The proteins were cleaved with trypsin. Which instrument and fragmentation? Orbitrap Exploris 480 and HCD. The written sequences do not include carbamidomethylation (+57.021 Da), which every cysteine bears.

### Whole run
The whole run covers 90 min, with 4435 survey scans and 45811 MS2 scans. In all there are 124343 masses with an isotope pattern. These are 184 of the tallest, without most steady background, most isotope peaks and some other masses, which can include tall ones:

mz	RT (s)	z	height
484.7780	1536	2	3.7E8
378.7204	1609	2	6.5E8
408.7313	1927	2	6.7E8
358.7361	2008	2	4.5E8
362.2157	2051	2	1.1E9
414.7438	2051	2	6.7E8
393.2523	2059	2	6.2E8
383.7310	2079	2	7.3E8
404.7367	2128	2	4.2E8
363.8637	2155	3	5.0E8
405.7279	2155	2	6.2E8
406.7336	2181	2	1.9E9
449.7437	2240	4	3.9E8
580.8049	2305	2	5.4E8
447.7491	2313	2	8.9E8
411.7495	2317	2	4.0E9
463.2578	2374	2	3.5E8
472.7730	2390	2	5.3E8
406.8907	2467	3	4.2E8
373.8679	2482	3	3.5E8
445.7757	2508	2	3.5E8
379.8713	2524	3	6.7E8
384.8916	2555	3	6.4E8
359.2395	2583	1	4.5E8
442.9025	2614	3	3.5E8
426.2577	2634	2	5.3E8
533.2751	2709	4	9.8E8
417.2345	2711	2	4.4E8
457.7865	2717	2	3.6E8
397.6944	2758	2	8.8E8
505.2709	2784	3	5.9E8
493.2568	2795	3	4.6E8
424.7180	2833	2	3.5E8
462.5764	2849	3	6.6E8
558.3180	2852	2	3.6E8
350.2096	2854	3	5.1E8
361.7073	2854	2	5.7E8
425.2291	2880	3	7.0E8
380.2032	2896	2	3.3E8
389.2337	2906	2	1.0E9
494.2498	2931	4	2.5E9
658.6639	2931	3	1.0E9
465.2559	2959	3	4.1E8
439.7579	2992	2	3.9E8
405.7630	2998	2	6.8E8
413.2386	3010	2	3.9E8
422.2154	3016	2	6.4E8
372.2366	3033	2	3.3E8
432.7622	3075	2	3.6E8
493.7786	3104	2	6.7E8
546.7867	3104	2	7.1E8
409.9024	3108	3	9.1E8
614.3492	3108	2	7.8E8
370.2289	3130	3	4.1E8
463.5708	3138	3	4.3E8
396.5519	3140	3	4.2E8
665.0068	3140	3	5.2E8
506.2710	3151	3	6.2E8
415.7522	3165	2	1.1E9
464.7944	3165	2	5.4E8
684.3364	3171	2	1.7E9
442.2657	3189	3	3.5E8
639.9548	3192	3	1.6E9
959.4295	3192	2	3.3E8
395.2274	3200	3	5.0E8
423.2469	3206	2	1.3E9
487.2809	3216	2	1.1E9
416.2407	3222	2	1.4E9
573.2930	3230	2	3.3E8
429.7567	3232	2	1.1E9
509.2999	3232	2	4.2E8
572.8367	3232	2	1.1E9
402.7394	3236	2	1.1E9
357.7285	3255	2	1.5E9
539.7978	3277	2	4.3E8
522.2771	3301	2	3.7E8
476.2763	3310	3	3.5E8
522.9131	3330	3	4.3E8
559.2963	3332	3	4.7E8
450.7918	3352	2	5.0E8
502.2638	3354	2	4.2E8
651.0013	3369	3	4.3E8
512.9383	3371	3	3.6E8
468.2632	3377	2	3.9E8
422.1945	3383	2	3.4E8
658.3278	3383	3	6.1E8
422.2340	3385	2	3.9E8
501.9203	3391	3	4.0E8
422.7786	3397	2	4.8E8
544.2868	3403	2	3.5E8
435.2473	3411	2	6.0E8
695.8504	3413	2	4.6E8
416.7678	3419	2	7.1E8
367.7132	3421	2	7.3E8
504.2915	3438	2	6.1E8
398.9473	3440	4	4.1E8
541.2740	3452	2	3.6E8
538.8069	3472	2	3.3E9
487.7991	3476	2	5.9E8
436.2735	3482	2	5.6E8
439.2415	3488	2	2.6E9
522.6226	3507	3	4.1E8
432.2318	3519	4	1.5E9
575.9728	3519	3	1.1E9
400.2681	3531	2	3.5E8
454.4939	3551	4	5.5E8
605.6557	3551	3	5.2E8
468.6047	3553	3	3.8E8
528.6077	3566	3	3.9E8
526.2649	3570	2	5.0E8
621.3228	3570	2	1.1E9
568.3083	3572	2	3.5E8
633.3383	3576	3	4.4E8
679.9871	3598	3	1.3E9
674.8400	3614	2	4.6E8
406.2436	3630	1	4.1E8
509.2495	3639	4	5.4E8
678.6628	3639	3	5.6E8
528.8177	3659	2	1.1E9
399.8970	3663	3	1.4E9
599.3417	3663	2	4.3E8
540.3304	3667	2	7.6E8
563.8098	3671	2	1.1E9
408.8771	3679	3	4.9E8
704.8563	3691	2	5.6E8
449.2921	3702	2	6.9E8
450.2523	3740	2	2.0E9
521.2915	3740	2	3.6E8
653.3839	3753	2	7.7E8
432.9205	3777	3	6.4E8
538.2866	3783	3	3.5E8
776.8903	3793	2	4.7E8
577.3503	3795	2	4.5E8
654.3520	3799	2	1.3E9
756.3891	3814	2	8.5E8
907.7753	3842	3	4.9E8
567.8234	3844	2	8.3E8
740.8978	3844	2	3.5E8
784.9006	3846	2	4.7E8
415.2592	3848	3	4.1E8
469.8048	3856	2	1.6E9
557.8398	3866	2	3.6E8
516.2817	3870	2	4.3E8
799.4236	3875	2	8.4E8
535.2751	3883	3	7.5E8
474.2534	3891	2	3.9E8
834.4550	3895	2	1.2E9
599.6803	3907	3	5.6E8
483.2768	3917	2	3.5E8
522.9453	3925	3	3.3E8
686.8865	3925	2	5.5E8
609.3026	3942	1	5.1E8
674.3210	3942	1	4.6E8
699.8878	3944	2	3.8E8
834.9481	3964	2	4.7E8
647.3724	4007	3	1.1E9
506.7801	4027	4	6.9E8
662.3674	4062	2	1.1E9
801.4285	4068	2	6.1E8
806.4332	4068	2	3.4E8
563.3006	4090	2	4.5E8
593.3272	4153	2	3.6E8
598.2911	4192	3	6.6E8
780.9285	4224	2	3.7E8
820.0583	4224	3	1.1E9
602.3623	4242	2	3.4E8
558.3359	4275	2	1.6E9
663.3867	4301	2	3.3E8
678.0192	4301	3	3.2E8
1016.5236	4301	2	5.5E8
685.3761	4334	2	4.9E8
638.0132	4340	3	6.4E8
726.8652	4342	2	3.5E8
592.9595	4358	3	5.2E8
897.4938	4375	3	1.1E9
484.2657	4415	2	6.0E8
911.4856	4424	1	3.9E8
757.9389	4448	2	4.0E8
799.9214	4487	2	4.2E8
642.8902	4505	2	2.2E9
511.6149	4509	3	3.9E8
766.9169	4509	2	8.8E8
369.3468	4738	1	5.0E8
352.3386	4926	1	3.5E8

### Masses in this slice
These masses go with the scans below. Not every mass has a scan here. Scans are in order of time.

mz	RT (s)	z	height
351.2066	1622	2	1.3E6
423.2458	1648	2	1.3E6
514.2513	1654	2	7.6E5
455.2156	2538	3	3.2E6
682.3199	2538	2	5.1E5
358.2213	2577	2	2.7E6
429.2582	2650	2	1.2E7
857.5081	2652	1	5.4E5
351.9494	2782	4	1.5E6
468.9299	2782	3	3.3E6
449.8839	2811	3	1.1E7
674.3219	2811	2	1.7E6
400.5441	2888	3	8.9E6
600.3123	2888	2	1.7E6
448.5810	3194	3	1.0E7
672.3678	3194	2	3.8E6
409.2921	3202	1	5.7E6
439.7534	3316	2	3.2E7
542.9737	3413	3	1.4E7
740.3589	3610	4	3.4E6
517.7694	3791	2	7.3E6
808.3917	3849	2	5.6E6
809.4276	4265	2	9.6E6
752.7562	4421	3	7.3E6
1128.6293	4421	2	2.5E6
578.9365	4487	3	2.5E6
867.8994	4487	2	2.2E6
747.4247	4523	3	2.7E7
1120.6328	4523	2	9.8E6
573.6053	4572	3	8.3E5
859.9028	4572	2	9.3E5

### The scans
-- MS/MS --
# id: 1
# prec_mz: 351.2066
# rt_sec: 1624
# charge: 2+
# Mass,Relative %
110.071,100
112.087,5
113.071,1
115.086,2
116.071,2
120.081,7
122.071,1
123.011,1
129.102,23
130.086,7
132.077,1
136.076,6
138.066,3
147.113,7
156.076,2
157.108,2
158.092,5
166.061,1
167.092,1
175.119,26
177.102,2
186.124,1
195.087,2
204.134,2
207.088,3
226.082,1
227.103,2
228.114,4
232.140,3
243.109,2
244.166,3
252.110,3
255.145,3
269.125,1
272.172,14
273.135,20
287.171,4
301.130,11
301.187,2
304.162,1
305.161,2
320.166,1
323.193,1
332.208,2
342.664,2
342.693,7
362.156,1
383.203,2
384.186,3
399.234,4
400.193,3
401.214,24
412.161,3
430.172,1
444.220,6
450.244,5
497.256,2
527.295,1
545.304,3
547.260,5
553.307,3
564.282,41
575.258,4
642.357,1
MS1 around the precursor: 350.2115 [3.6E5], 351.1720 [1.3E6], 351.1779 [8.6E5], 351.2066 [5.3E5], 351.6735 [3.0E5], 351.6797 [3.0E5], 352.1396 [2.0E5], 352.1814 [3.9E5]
Peptide matches: no peptide assigned

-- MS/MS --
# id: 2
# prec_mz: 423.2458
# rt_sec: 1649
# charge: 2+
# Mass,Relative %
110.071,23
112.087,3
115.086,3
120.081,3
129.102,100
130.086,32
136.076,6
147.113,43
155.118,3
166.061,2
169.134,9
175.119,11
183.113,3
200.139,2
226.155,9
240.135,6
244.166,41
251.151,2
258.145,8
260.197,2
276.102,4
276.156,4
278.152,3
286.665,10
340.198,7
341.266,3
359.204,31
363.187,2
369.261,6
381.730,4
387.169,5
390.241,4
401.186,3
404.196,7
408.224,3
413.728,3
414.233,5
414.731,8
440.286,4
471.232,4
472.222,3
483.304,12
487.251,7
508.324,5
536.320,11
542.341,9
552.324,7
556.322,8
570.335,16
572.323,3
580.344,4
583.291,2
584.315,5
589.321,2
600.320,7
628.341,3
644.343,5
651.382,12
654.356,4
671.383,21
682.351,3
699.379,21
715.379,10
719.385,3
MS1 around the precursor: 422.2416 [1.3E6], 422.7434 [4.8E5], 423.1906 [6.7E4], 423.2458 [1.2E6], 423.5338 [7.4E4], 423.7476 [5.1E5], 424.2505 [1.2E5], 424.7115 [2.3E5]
Peptide matches: {"RLVNSEK": "95%"}
Identified fragments: y1-H2O = 129.102, y1 = 147.113, y1-NH3 = 130.086, b6 = 699.379, a6 = 671.383, b5 = 570.335, b4 = 483.304, a5 = 542.341, precursor-NH3++ = 414.731, y2-H2O = 258.145, b5-H2O = 552.324, b3 = 369.261, internal-LVNS = 414.233, y2 = 276.156, immonium R-NH3 = 112.087, b6-NH3 = 682.351, a3 = 341.266, y3 = 363.187

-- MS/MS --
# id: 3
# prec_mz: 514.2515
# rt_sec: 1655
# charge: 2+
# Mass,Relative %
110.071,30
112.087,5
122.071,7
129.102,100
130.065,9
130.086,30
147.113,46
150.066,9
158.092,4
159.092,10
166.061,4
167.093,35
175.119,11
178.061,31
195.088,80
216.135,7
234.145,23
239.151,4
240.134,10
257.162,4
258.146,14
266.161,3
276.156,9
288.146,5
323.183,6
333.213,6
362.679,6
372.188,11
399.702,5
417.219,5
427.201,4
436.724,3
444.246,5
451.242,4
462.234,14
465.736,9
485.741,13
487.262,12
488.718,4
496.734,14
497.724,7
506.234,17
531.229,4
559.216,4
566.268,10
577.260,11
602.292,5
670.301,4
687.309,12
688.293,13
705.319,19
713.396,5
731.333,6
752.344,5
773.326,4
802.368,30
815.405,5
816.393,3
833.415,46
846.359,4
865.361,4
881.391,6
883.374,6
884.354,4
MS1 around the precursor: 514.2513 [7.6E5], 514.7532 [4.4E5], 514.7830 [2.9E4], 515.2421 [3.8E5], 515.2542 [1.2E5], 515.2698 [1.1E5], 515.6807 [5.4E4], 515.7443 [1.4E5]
Peptide matches: {"GHKQDWEK": "99%"}
Identified fragments: y1-H2O = 129.102, b2 = 195.088, y1 = 147.113, y6 = 833.415, a2 = 167.093, y1-NH3 = 130.086, immonium H = 110.071, y5 = 705.319, y3 = 462.234, y2-H2O = 258.146, y7++ = 485.741, y5-NH3 = 688.293, y5-H2O = 687.309, y4 = 577.260, internal-KQD = 372.188, b5 = 566.268, immonium W = 159.092, y2 = 276.156, b7 = 881.391, b3 = 323.183, y6-H2O = 815.405, b6 = 752.344, internal-QDWE = 559.216, b4 = 451.242, internal-KQ = 257.162, internal-HK = 266.161, y6-NH3 = 816.393

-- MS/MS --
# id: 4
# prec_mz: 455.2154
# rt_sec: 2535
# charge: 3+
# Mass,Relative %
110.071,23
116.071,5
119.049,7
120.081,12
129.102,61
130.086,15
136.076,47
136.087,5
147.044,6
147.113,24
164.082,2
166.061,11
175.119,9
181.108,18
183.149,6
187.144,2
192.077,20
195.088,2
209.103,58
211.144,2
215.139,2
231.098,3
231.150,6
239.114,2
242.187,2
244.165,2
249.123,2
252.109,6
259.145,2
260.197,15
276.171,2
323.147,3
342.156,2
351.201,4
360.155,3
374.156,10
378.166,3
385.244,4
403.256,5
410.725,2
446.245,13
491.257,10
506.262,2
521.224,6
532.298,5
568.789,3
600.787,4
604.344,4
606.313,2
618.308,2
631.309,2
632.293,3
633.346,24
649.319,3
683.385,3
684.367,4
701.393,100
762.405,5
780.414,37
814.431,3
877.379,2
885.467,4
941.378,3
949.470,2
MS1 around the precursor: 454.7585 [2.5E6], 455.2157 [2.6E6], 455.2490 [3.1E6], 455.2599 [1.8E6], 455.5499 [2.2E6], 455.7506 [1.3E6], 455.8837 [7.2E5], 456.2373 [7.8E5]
Peptide matches: {"YGGHAM[+15.9949]LDQDLK": "90%"}
Identified fragments: y1-H2O = 129.102, immonium Y = 136.076, y1 = 147.113, immonium H = 110.071, y1-NH3 = 130.086, y2 = 260.197, internal-GGH = 252.109, y11++ = 600.787, y8-CH4SO = 885.467, internal-GGHA = 323.147, y11-CH4SO++ = 568.789, y7-CH4SO = 814.431, y2-H2O = 242.187, y5 = 618.308, y8 = 949.470

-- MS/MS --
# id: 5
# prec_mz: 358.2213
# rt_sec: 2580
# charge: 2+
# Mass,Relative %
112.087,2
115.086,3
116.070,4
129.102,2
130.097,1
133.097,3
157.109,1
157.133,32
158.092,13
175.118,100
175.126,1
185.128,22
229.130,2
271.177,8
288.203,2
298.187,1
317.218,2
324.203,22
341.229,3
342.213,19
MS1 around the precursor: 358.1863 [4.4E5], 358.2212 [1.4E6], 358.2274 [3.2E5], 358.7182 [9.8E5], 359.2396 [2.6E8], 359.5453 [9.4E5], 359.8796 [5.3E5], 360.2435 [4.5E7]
Peptide matches: no peptide assigned

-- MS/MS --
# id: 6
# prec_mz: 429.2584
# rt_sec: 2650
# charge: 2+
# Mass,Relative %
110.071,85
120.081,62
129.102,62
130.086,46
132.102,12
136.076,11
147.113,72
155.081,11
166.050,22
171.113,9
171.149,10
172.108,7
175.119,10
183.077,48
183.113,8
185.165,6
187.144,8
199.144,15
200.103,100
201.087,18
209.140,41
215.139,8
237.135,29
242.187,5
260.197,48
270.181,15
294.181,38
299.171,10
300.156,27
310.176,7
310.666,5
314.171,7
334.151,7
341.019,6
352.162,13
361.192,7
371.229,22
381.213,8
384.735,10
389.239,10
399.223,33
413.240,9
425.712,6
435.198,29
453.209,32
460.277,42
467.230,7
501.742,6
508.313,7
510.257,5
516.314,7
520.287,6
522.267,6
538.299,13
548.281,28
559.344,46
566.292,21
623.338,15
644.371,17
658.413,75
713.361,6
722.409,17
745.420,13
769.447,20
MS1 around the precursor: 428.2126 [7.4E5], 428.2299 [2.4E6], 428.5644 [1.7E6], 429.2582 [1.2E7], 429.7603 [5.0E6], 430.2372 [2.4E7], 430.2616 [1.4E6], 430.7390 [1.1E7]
Peptide matches: {"AQVVAEIK": "99%"}
Identified fragments: b2 = 200.103, y6 = 658.413, y1 = 147.113, y1-H2O = 129.102, b2-NH3 = 183.077, y2 = 260.197, y1-NH3 = 130.086, y5 = 559.344, y4 = 460.277, internal-VVAE = 399.223, internal-VAE = 300.156, y3-H2O = 371.229, y7-NH3 = 769.447, internal-AE = 201.087, internal-VV = 199.144, internal-VVA = 270.181, y7-H2O++ = 384.735, b3 = 299.171, y3 = 389.239, internal-VV-CO = 171.149, internal-VA = 171.113, internal-VAEI = 413.240, b4-NH3 = 381.213, a2 = 172.108, internal-AEI = 314.171, y2-H2O = 242.187
Apparently also in the isolation window: HVDTIFK, 2+, precursor 430.24. Ions: b2 = 237.135, y2 = 294.181, b3 = 352.162, b4 = 453.209, y4 = 508.313, b5 = 566.292, y5 = 623.338, b6 = 713.361, y6 = 722.409

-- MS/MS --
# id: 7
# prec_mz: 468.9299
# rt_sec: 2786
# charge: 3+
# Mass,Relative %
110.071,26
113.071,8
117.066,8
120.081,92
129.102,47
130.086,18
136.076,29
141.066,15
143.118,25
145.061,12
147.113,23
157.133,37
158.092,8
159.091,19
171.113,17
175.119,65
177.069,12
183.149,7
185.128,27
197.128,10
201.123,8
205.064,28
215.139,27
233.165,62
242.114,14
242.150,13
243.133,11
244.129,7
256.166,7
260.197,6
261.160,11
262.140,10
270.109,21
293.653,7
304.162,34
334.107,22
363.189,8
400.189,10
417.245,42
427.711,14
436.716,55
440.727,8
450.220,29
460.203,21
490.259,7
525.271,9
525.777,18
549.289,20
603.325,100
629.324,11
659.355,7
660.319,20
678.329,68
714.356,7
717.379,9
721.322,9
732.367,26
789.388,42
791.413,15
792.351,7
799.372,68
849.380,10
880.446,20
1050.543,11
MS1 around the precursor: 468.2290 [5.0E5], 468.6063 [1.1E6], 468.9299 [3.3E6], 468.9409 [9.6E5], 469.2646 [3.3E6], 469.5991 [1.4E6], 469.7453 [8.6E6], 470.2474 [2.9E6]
Peptide matches: {"ALAVAVYNHYKR": "99%"}
Identified fragments: y1 = 175.119, a2 = 157.133, immonium Y = 136.076, b2 = 185.128, immonium H = 110.071, y6 = 880.446, y8++ = 525.777, internal-AVA = 242.150, y8 = 1050.543, y5 = 717.379, y6++ = 440.727, y1-NH3 = 158.092, b3 = 256.166, y7++ = 490.259
Apparently also in the isolation window: M[+15.9949]GEWIER, 2+, precursor 468.72. Ions: b2 = 205.064, y2 = 304.162, b3 = 334.107, y3 = 417.245, y4 = 603.325, y5 = 732.367, y6 = 789.388

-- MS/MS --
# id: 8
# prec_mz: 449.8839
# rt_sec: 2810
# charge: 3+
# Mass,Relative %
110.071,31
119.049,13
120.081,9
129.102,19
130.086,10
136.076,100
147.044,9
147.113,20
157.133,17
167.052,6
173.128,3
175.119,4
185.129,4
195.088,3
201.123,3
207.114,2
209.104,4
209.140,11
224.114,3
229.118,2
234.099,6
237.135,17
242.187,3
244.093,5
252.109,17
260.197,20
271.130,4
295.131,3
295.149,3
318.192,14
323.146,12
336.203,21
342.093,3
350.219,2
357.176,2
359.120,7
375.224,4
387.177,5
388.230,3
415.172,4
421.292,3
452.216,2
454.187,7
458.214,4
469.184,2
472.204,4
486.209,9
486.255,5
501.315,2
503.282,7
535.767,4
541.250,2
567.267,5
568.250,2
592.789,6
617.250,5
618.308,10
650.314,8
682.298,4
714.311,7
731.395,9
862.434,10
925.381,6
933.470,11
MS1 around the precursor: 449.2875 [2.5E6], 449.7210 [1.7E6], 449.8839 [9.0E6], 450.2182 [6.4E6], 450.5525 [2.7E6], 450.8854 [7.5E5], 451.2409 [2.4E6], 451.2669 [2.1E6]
Against scan 4, the neutral mass is about 15.99 Da lighter. The peaks in common include scan 4's y1, y2 and y5. Moved by the same mass, divided by the ion's charge: that scan's y8 to 933.470, y11++ to 592.789.
Peptide matches: {"YGGHAMLDQDLK": "99%"}
Identified fragments: immonium Y = 136.076, immonium H = 110.071, y1 = 147.113, y2 = 260.197, y1-H2O = 129.102, internal-GGH = 252.109, internal-GGHA = 323.146, y8 = 933.470, y5 = 618.308, y1-NH3 = 130.086, y7 = 862.434, y6 = 731.395, b5 = 486.209, internal-DQD = 359.120, y4 = 503.282, y11++ = 592.789, internal-DQ = 244.093, y4-NH3 = 486.255, b6 = 617.250, a4 = 387.177, y9++ = 535.767, y3 = 375.224, b4 = 415.172, internal-LDQD = 472.204, internal-HA = 209.104, a5 = 458.214, internal-LD-CO = 201.123, y2-H2O = 242.187, internal-GH = 195.088, internal-LDQ = 357.176, internal-LD = 229.118

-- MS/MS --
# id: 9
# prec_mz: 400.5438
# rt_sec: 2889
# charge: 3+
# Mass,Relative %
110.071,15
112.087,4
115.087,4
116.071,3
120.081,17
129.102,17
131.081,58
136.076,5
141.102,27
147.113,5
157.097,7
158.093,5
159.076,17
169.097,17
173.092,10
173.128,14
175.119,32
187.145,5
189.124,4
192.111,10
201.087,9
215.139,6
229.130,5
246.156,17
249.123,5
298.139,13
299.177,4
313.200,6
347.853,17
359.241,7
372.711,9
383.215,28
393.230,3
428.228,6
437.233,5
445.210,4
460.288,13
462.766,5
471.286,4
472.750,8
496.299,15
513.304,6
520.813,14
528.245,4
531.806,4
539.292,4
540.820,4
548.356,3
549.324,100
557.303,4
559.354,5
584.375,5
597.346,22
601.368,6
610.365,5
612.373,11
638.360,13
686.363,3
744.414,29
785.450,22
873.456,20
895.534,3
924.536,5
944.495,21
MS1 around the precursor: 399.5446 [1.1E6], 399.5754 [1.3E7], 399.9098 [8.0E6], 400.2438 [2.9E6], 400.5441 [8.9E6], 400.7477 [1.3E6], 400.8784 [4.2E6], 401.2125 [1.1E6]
Peptide matches: {"SAPAEFTLHAR": "99%"}
Identified fragments: a2 = 131.081, y1 = 175.119, y6 = 744.414, y3 = 383.215, internal-AP-CO = 141.102, y5 = 597.346, y8 = 944.495, y7 = 873.456, y2 = 246.156, immonium F = 120.081, b2 = 159.076, y9+++ = 347.853, internal-AP = 169.097, y4 = 496.299, immonium H = 110.071, internal-PAE = 298.139, internal-AE-CO = 173.092, y3++ = 192.111, internal-AE = 201.087, y6++ = 372.711, y8++ = 472.750, internal-TL = 215.139, y7-H2O++ = 428.228, y1-NH3 = 158.093, y7++ = 437.233, internal-FT = 249.123, y2-NH3 = 229.130, internal-TL-CO = 187.145, y5++ = 299.177, immonium R-NH3 = 112.087, internal-PAEF = 445.210

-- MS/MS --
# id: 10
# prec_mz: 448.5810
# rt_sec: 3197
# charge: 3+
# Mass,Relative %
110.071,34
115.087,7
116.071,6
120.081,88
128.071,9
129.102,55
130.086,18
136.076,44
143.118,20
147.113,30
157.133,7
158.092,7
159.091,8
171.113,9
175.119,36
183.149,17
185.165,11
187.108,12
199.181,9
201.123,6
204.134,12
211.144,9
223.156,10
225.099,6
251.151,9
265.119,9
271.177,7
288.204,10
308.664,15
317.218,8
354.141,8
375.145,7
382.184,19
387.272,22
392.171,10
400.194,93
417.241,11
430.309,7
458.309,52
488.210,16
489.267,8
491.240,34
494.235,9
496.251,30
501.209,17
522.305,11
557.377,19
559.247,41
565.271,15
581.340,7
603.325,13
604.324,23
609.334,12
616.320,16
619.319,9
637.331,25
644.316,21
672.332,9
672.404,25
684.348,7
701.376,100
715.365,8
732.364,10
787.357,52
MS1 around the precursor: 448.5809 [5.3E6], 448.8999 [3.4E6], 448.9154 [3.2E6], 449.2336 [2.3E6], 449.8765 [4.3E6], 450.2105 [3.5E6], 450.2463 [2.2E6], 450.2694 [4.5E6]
Peptide matches: {"SRDEALDVAVIR": "99%"}
Identified fragments: y4 = 458.309, b7 = 787.357, b5 = 559.247, y1 = 175.119, y6 = 672.404, y3 = 387.272, y5 = 557.377, b4 = 488.210, y2 = 288.204, b6 = 672.332, y2-NH3 = 271.177, y1-NH3 = 158.092

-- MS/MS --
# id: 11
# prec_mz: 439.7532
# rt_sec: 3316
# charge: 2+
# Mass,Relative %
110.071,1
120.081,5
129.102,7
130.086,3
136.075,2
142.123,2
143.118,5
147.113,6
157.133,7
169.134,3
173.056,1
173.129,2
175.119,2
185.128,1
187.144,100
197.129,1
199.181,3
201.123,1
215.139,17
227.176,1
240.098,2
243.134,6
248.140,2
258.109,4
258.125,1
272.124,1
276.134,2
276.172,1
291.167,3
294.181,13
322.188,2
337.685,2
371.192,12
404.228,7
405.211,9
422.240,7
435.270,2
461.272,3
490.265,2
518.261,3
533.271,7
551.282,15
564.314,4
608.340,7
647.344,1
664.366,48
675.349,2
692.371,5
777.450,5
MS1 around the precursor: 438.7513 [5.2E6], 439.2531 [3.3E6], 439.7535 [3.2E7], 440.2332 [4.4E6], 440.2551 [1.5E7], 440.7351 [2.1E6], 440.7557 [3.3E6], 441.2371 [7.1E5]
Peptide matches: {"TLLEQFK": "98%"}
Identified fragments: a2 = 187.144, y5 = 664.366, b2 = 215.139, y4 = 551.282, y2 = 294.181, internal-LEQ = 371.192, y3-NH3 = 405.211, y1-H2O = 129.102, y3-H2O = 404.228, y3 = 422.240, y4-H2O = 533.271, internal-LE = 243.134, y1 = 147.113, immonium F = 120.081, y6 = 777.450, internal-EQ = 258.109, internal-LL-CO = 199.181, y1-NH3 = 130.086, internal-LEQF = 518.261, internal-QF-CO = 248.140, internal-EQ-H2O = 240.098, internal-QF = 276.134, internal-LL = 227.176, y2-H2O = 276.172, y5-NH3 = 647.344, b2-H2O = 197.129

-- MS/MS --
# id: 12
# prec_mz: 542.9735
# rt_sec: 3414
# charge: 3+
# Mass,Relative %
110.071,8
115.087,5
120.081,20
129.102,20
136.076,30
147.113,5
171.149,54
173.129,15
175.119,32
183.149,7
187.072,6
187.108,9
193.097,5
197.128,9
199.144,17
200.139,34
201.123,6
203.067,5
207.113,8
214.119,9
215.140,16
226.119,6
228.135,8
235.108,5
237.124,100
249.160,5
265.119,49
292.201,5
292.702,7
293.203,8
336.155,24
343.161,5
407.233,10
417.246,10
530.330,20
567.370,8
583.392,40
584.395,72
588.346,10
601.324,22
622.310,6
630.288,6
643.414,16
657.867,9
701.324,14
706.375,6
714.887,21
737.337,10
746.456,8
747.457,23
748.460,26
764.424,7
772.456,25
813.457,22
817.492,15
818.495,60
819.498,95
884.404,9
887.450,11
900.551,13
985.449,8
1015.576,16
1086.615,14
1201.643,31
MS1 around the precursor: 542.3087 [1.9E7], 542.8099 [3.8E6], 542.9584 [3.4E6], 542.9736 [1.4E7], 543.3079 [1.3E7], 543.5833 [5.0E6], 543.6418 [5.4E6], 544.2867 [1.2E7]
Peptide matches: {"VVNIDADKEILIER": "99%"}
Identified fragments: a2 = 171.149, y1 = 175.119, y10 = 1201.643, y6 = 772.456, y10++ = 601.324, y12++ = 714.887, y4 = 530.330, b2 = 199.144, y5 = 643.414, y8 = 1015.576, y9 = 1086.615, y7 = 900.551, y3 = 417.246, y11++ = 657.867, y13++ = 764.424, y12-NH3++ = 706.375, internal-NID = 343.161

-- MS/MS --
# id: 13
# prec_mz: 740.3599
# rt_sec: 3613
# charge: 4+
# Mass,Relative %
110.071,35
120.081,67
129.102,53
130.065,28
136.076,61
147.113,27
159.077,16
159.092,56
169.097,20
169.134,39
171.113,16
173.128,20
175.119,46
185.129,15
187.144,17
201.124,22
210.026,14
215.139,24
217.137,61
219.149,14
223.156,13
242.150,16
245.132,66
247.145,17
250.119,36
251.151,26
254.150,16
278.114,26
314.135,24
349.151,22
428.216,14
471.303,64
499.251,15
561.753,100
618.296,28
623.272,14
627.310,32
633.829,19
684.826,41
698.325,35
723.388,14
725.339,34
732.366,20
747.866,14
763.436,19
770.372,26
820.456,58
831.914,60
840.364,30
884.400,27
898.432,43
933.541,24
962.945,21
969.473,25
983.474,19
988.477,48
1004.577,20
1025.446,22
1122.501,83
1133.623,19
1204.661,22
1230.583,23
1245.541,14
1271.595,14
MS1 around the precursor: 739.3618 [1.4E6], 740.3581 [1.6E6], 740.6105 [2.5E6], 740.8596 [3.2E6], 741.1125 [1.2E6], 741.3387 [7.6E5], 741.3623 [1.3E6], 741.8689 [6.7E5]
Peptide matches: {"SPAGAWQWVPTDPAAADTVQDAHDPAKR": "90%"}
Identified fragments: y4 = 471.303, y16++ = 831.914, immonium W = 159.092, y19++ = 988.477, y1 = 175.119, immonium H = 110.071, b7 = 698.325, b8 = 884.400, internal-PTD = 314.135, b9 = 983.474, y6 = 723.388, y14++ = 747.866

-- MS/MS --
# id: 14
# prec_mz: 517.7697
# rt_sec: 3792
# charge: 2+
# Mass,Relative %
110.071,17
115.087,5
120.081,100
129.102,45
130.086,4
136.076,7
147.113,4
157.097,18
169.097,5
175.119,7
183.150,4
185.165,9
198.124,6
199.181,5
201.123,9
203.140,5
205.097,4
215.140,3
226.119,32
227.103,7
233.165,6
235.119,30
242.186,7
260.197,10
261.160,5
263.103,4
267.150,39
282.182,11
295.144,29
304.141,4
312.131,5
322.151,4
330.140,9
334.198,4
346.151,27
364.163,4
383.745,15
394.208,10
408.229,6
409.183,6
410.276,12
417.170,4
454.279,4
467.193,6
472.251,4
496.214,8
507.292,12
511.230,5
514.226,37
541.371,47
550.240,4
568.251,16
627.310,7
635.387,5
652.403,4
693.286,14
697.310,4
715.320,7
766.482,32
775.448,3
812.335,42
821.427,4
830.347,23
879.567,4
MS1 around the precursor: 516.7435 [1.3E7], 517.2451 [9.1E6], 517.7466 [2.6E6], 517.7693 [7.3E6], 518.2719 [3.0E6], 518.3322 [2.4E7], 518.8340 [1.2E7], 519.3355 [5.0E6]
Peptide matches: {"FFLIPSHSS": "99%"}
Identified fragments: immonium F = 120.081, a2 = 267.150, y5 = 514.226, b2 = 295.144, immonium H = 110.071, y3 = 330.140, y5-H2O = 496.214, y6 = 627.310, internal-PSHS = 409.183, b3 = 408.229, y3-H2O = 312.131, internal-PSH-H2O = 304.141, internal-PSH = 322.151, y4 = 417.170

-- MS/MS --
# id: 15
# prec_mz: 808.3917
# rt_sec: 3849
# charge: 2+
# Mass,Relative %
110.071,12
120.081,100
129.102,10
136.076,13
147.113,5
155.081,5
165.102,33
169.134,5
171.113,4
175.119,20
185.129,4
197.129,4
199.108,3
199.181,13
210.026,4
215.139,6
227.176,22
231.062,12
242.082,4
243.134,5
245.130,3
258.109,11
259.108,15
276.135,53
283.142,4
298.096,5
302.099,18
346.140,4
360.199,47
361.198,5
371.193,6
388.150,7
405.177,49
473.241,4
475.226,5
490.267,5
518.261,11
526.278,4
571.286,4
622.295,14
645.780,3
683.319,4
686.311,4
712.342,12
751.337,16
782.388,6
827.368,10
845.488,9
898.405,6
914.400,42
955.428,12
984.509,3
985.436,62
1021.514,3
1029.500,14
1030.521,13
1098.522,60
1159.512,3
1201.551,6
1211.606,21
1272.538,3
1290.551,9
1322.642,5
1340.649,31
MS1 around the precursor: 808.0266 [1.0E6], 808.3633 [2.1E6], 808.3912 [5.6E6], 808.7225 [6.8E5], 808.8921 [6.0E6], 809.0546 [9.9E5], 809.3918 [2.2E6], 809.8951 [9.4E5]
Peptide matches: {"FQEILAYEFDGQR": "99%"}
Identified fragments: immonium F = 120.081, y8 = 985.436, y9 = 1098.522, b2 = 276.135, b3 = 405.177, y3 = 360.199, y7 = 914.400, y11 = 1340.649, internal-IL = 227.176, y10 = 1211.606, y1 = 175.119, y6 = 751.337, b2-NH3 = 259.108, y5 = 622.295, immonium Y = 136.076, internal-IL-CO = 199.181, internal-QE = 258.109, b4 = 518.261, b3-NH3 = 388.150, internal-EI-CO = 215.139, internal-QEI = 371.193, internal-EI = 243.134, y11-H2O = 1322.642, a4 = 490.267, y4 = 475.226, internal-LA = 185.129

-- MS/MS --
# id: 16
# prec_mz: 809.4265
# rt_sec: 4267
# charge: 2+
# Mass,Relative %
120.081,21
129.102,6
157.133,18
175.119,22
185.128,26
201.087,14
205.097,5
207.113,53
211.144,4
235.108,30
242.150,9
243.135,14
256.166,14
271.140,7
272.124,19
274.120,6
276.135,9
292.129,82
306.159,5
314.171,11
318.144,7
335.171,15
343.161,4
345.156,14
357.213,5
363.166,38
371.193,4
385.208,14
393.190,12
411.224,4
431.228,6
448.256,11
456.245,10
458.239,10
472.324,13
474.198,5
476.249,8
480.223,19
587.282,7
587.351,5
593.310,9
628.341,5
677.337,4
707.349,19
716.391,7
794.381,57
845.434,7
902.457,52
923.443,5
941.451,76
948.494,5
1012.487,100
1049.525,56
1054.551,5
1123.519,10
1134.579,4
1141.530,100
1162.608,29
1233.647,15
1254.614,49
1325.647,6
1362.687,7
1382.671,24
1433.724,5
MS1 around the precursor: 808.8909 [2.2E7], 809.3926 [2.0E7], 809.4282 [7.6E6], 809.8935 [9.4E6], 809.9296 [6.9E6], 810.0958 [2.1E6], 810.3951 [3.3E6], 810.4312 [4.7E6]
Peptide matches: {"ALAEALFGEEDALIR": "99%"}
Identified fragments: y9 = 1049.525, b9 = 902.457, y10 = 1162.608, b2 = 185.128, y1 = 175.119, immonium F = 120.081, internal-AEA = 272.124, a2 = 157.133, y11 = 1233.647, b3 = 256.166, b4 = 385.208, y4 = 472.324, internal-LAE = 314.171, b5 = 456.245, b7 = 716.391, y12 = 1362.687, y7 = 845.434, y13 = 1433.724, a4 = 357.213, y5 = 587.351
Apparently also in the isolation window: SFGALEAFSNLSSMR, 2+, precursor 808.89. Ions: b2 = 235.108, b3 = 292.129, y2 = 306.159, b4 = 363.166, y3 = 393.190, b5 = 476.249, y4 = 480.223, y5 = 593.310, y6 = 707.349, y7 = 794.381, y8 = 941.451, y9 = 1012.487, y10 = 1141.530, y11 = 1254.614, y12 = 1325.647, y13 = 1382.671

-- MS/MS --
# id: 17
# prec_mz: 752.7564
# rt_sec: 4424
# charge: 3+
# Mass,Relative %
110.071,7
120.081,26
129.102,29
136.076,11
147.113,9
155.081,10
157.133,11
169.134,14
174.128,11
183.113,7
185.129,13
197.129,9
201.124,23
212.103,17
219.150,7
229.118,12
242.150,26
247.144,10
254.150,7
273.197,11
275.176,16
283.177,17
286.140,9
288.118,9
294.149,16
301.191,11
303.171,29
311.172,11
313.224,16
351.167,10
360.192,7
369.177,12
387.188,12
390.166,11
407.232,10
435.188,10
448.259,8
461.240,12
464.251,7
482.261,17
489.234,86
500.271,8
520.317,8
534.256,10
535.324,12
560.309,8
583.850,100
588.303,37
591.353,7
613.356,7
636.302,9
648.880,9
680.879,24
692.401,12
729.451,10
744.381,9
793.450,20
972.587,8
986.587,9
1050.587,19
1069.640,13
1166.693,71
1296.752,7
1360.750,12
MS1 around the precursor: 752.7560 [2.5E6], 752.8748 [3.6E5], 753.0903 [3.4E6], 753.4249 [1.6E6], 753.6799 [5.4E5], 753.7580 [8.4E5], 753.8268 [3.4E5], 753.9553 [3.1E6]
Peptide matches: {"EVASLISPVPGGVGSLTTALIM[+15.9949]K": "99%"}
Identified fragments: y1-H2O = 129.102, y14++ = 680.879, a2 = 201.124, y7 = 793.450, b11 = 1050.587, internal-PGG = 212.103, b5-H2O = 482.261, y2 = 294.149, b2 = 229.118, y14 = 1360.750, b4-H2O = 369.177, y6 = 692.401, b4 = 387.188, internal-VPGG = 311.172, y7-CH4SO = 729.451, y3 = 407.232, y14-CH4SO++ = 648.880, y10-CH4SO = 986.587, y1 = 147.113, b5 = 500.271, y4 = 520.317, y5 = 591.353, b6 = 613.356, y14-CH4SO = 1296.752, internal-VPG = 254.150

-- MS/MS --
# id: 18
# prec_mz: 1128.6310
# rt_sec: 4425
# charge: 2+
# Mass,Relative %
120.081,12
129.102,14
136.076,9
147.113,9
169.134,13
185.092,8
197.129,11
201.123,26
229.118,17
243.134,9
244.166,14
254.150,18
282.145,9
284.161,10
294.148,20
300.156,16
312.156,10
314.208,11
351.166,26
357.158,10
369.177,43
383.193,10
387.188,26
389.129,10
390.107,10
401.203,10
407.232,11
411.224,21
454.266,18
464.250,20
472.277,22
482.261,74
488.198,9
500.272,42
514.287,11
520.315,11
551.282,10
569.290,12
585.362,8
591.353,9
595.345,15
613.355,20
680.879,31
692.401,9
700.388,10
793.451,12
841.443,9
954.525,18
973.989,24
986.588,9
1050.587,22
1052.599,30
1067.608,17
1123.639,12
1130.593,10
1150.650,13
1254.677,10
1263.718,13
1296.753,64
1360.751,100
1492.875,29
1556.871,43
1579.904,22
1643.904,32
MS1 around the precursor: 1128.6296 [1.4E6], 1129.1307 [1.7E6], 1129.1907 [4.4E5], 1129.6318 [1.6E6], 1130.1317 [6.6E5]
The same neutral mass as scan 17, in a different charge state and at about the same time. Recurring here: scan 17's y2, y3, y4, y5, y6, y7, y14 and y14++.
Peptide matches: {"EVASLISPVPGGVGSLTTALIM[+15.9949]K": "99%"}
Identified fragments: y14 = 1360.751, b5-H2O = 482.261, y14-CH4SO = 1296.753, b4-H2O = 369.177, y16 = 1556.871, b5 = 500.272, y17 = 1643.904, y14++ = 680.879, y16-CH4SO = 1492.875, b4 = 387.188, a2 = 201.123, b11 = 1050.587, a5 = 472.277, y17-CH4SO = 1579.904, b6 = 613.355, y2 = 294.148, internal-VPG = 254.150, b2 = 229.118, b3 = 300.156, b6-H2O = 595.345, y1-H2O = 129.102, internal-PV-CO = 169.134, y7 = 793.451, internal-SLI = 314.208, y4 = 520.315, internal-PV = 197.129, y3 = 407.232, b7 = 700.388, internal-SPV = 284.161, y6 = 692.401, y5 = 591.353, b3-H2O = 282.145, y1 = 147.113, y10-CH4SO = 986.588, internal-SP = 185.092, a6 = 585.362

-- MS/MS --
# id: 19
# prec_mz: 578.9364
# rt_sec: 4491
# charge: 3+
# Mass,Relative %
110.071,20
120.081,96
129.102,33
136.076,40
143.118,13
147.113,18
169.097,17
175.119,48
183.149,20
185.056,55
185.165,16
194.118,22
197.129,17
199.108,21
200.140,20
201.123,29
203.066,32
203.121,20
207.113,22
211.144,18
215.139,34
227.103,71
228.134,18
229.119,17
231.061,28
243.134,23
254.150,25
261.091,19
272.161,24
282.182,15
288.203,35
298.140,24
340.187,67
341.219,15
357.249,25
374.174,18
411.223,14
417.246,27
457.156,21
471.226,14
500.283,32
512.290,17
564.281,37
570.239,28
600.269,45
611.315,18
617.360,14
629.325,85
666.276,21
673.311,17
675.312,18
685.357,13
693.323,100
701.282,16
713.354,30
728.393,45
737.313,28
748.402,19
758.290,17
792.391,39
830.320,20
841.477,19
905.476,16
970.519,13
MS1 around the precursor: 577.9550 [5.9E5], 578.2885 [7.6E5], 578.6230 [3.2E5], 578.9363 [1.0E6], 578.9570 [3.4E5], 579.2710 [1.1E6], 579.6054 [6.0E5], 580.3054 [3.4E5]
Peptide matches: {"DDPELMELVEM[+15.9949]EIR": "99%"}
Identified fragments: y5 = 693.323, y5-CH4SO = 629.325, internal-PEL = 340.187, y1 = 175.119, y6-CH4SO = 728.393, internal-PELME = 600.269, y6 = 792.391, y4 = 564.281, y2 = 288.203, a2 = 203.066, y4-CH4SO = 500.283, internal-PELMEL = 713.354, b5 = 570.239, b2 = 231.061, y3 = 417.246, b4 = 457.156, b7 = 830.320, y7-CH4SO = 841.477, internal-ELM = 374.174, y5-H2O = 675.312, y7 = 905.476, b6 = 701.282, internal-PELM = 471.226, y8-CH4SO = 970.519

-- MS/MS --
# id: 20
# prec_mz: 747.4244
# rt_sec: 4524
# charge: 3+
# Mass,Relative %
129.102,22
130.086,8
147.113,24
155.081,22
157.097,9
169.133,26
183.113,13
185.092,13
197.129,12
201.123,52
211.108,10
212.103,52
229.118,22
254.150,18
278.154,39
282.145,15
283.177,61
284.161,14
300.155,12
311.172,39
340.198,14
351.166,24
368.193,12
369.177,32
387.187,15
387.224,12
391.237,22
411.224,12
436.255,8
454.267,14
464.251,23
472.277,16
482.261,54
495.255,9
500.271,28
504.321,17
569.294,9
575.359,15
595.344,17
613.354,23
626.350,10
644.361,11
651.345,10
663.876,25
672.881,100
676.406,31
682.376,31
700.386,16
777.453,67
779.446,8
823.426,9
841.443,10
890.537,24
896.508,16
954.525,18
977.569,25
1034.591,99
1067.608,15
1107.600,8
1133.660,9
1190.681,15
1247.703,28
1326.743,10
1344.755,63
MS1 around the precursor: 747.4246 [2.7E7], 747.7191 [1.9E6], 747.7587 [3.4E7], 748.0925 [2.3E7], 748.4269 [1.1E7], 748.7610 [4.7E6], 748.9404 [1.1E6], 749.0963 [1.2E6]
Relative to scan 17, the neutral mass is about 16.00 Da lighter. Recurring here: scan 17's b2, b4, b5, b6 and y1. Moved by the same mass: that scan's y2 to 278.154, y3 to 391.237, y4 to 504.321, y5 to 575.359, y6 to 676.406.
Peptide matches: {"EVASLISPVPGGVGSLTTALIMK": "99%"}
Identified fragments: y14++ = 672.881, y10 = 1034.591, y7 = 777.453, y14 = 1344.755, b5-H2O = 482.261, a2 = 201.123, internal-PGG = 212.103, y2 = 278.154, internal-VPGG = 311.172, b4-H2O = 369.177, b7-H2O = 682.376, y6 = 676.406, y13 = 1247.703, b5 = 500.271, internal-PV-CO = 169.133, y9 = 977.569, y14-H2O++ = 663.876, y1 = 147.113, y8 = 890.537, b6 = 613.354, internal-PG = 155.081, y1-H2O = 129.102, y3 = 391.237, b2 = 229.118, internal-VPG = 254.150, y4 = 504.321, b6-H2O = 595.344, b7 = 700.386, b9 = 896.508, a5 = 472.277, y5 = 575.359, y12 = 1190.681, b4 = 387.187, b3-H2O = 282.145, internal-SPV = 284.161, internal-SP = 185.092, internal-LTTA = 387.224, internal-PGGVG = 368.193, internal-PV = 197.129, b3 = 300.155, b2-H2O = 211.108, y14-H2O = 1326.743, internal-GV = 157.097, y11 = 1133.660, y1-NH3 = 130.086, b12 = 1107.600

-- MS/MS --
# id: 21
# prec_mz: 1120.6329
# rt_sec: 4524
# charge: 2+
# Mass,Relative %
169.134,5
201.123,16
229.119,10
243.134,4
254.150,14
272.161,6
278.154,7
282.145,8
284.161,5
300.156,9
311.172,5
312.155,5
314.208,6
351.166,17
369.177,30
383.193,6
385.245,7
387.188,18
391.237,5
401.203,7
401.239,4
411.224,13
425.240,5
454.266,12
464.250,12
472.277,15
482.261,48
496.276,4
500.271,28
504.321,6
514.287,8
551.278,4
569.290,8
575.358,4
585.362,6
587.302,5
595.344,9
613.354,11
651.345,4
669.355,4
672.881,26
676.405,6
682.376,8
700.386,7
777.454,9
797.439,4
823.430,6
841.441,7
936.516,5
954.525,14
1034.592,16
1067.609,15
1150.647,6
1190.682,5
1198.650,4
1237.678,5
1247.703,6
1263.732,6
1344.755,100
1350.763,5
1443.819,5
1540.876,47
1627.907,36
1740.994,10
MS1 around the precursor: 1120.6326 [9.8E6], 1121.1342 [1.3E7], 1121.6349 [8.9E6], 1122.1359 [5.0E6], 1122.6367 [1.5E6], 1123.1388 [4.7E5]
Same neutral mass as scan 20, at another charge and at about the same time. Recurring here: scan 20's y5, y6, y7, y10, y12, y13, y14 and y14++.
Peptide matches: {"EVASLISPVPGGVGSLTTALIMK": "99%"}
Identified fragments: y14 = 1344.755, b5-H2O = 482.261, y16 = 1540.876, y17 = 1627.907, b4-H2O = 369.177, b5 = 500.271, y14++ = 672.881, b4 = 387.188, a2 = 201.123, y10 = 1034.592, a5 = 472.277, internal-VPG = 254.150, b6 = 613.354, b2 = 229.119, y18 = 1740.994, y7 = 777.454, b6-H2O = 595.344, b3 = 300.156, b7-H2O = 682.376, b3-H2O = 282.145, y2 = 278.154, b7 = 700.386, internal-ASLI = 385.245, y6 = 676.405, a3 = 272.161, y13 = 1247.703, internal-SLI = 314.208, y4 = 504.321, a6 = 585.362, y12 = 1190.682, y3 = 391.237, y15 = 1443.819, internal-VPGG = 311.172, internal-SPV = 284.161, b8 = 797.439, internal-SLIS = 401.239, y5 = 575.358

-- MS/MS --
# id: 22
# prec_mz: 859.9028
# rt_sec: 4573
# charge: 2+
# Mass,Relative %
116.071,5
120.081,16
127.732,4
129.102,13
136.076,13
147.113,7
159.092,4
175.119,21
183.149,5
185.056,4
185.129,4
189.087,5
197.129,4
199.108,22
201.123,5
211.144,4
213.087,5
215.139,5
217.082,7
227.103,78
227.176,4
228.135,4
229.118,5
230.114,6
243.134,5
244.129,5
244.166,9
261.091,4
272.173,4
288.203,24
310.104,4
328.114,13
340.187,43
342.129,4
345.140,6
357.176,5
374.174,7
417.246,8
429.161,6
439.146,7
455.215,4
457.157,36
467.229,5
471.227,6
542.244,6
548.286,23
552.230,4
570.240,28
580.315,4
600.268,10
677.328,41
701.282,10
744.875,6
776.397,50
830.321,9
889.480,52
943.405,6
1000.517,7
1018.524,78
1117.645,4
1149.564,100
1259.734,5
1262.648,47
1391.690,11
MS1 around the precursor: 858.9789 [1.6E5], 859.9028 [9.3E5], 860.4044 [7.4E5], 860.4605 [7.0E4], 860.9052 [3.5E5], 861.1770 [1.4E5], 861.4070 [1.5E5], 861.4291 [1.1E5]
Against scan 19, the neutral mass is about 16.00 Da lighter. The peaks in common include scan 19's b4, b5, b6, b7, y1, y2 and y3. Moved by the same mass: scan 19's y4 to 548.286, y5 to 677.328, y6 to 776.397, y7 to 889.480.
Peptide matches: {"DDPELMELVEMEIR": "99%"}
Identified fragments: y9 = 1149.564, y8 = 1018.524, internal-PE = 227.103, y7 = 889.480, y6 = 776.397, y10 = 1262.648, internal-PEL = 340.187, y5 = 677.328, b4 = 457.157, b5 = 570.240, y2 = 288.203, y4 = 548.286, internal-PE-CO = 199.108, y1 = 175.119, b3 = 328.114, y11 = 1391.690, internal-PELME = 600.268, b6 = 701.282, b7 = 830.321, y3 = 417.246, b4-H2O = 439.146, internal-ELM = 374.174, y8-H2O = 1000.517, b8 = 943.405, a4 = 429.161, a5 = 542.244, y12++ = 744.875, internal-PELM = 471.227, internal-DP = 213.087, internal-VE-CO = 201.123, internal-EL-CO = 215.139, internal-VE = 229.118, internal-EL = 243.134, internal-DPE = 342.129, b5-H2O = 552.230, internal-DPEL = 455.215, b3-H2O = 310.104, internal-ME = 261.091

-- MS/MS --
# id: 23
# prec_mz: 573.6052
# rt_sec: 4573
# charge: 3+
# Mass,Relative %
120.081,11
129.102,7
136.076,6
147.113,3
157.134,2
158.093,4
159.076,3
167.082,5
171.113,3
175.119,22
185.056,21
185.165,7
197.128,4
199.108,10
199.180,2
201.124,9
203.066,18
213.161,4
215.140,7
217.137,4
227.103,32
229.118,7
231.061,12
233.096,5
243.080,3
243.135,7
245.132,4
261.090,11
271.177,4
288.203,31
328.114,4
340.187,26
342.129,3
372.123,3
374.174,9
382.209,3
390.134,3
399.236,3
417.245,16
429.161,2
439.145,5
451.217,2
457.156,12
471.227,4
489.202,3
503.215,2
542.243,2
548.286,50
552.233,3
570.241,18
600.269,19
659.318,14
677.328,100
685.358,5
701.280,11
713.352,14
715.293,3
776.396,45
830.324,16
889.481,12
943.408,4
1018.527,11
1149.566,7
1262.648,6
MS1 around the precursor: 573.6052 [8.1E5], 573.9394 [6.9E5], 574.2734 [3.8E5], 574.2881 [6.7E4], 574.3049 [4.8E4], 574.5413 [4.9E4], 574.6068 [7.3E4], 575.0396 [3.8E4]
The same neutral mass as scan 22, at another charge and at about the same time. The peaks in common include scan 22's y3, y4, y5, y6, y7, y8, y9 and y10.
Peptide matches: {"DDPELMELVEMEIR": "99%"}
Identified fragments: y5 = 677.328, y4 = 548.286, y6 = 776.396, internal-PE = 227.103, y2 = 288.203, internal-PEL = 340.187, y1 = 175.119, internal-PELME = 600.269, b5 = 570.241, a2 = 203.066, y3 = 417.245, b7 = 830.324, y5-H2O = 659.318, internal-PELMEL = 713.352, b4 = 457.156, y7 = 889.481, b2 = 231.061, b6 = 701.280, y8 = 1018.527, internal-ME = 261.090, internal-PE-CO = 199.108, internal-VE-CO = 201.124, internal-ELM = 374.174, internal-VE = 229.118, internal-LV-CO = 185.165, y9 = 1149.566, internal-EL-CO = 215.140, internal-EL = 243.135, y10 = 1262.648, b4-H2O = 439.145, internal-ME-CO = 233.096, internal-PELM = 471.227, y2-NH3 = 271.177, b3 = 328.114, internal-LM = 245.132, internal-LM-CO = 217.137, y1-NH3 = 158.093, b8 = 943.408, internal-LV = 213.161, y3-H2O = 399.236, internal-EME = 390.134, internal-EME-H2O = 372.123, internal-ME-H2O = 243.080, internal-VEME = 489.202, b5-H2O = 552.233, internal-DPE = 342.129, a5 = 542.243, a4 = 429.161, internal-ELME = 503.215

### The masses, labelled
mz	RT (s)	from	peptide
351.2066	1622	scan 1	no label
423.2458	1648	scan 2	RLVNSEK
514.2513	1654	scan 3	GHKQDWEK
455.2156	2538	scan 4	YGGHAM[+15.9949]LDQDLK
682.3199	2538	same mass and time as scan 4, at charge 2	YGGHAM[+15.9949]LDQDLK
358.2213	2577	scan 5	no label
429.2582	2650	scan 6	AQVVAEIK
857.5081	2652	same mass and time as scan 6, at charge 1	AQVVAEIK
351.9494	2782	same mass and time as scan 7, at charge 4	ALAVAVYNHYKR
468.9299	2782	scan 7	ALAVAVYNHYKR
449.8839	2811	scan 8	YGGHAMLDQDLK
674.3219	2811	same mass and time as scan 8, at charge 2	YGGHAMLDQDLK
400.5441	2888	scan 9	SAPAEFTLHAR
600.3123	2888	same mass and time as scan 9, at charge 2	SAPAEFTLHAR
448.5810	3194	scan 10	SRDEALDVAVIR
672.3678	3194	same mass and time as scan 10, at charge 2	SRDEALDVAVIR
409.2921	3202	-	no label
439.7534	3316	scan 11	TLLEQFK
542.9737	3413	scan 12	VVNIDADKEILIER
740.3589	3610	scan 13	SPAGAWQWVPTDPAAADTVQDAHDPAKR
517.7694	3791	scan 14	FFLIPSHSS
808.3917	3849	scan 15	FQEILAYEFDGQR
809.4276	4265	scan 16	ALAEALFGEEDALIR
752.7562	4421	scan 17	EVASLISPVPGGVGSLTTALIM[+15.9949]K
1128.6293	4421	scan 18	EVASLISPVPGGVGSLTTALIM[+15.9949]K
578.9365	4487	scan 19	DDPELMELVEM[+15.9949]EIR
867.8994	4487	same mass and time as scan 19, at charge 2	DDPELMELVEM[+15.9949]EIR
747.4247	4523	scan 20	EVASLISPVPGGVGSLTTALIMK
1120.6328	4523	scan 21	EVASLISPVPGGVGSLTTALIMK
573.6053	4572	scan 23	DDPELMELVEMEIR
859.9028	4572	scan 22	DDPELMELVEMEIR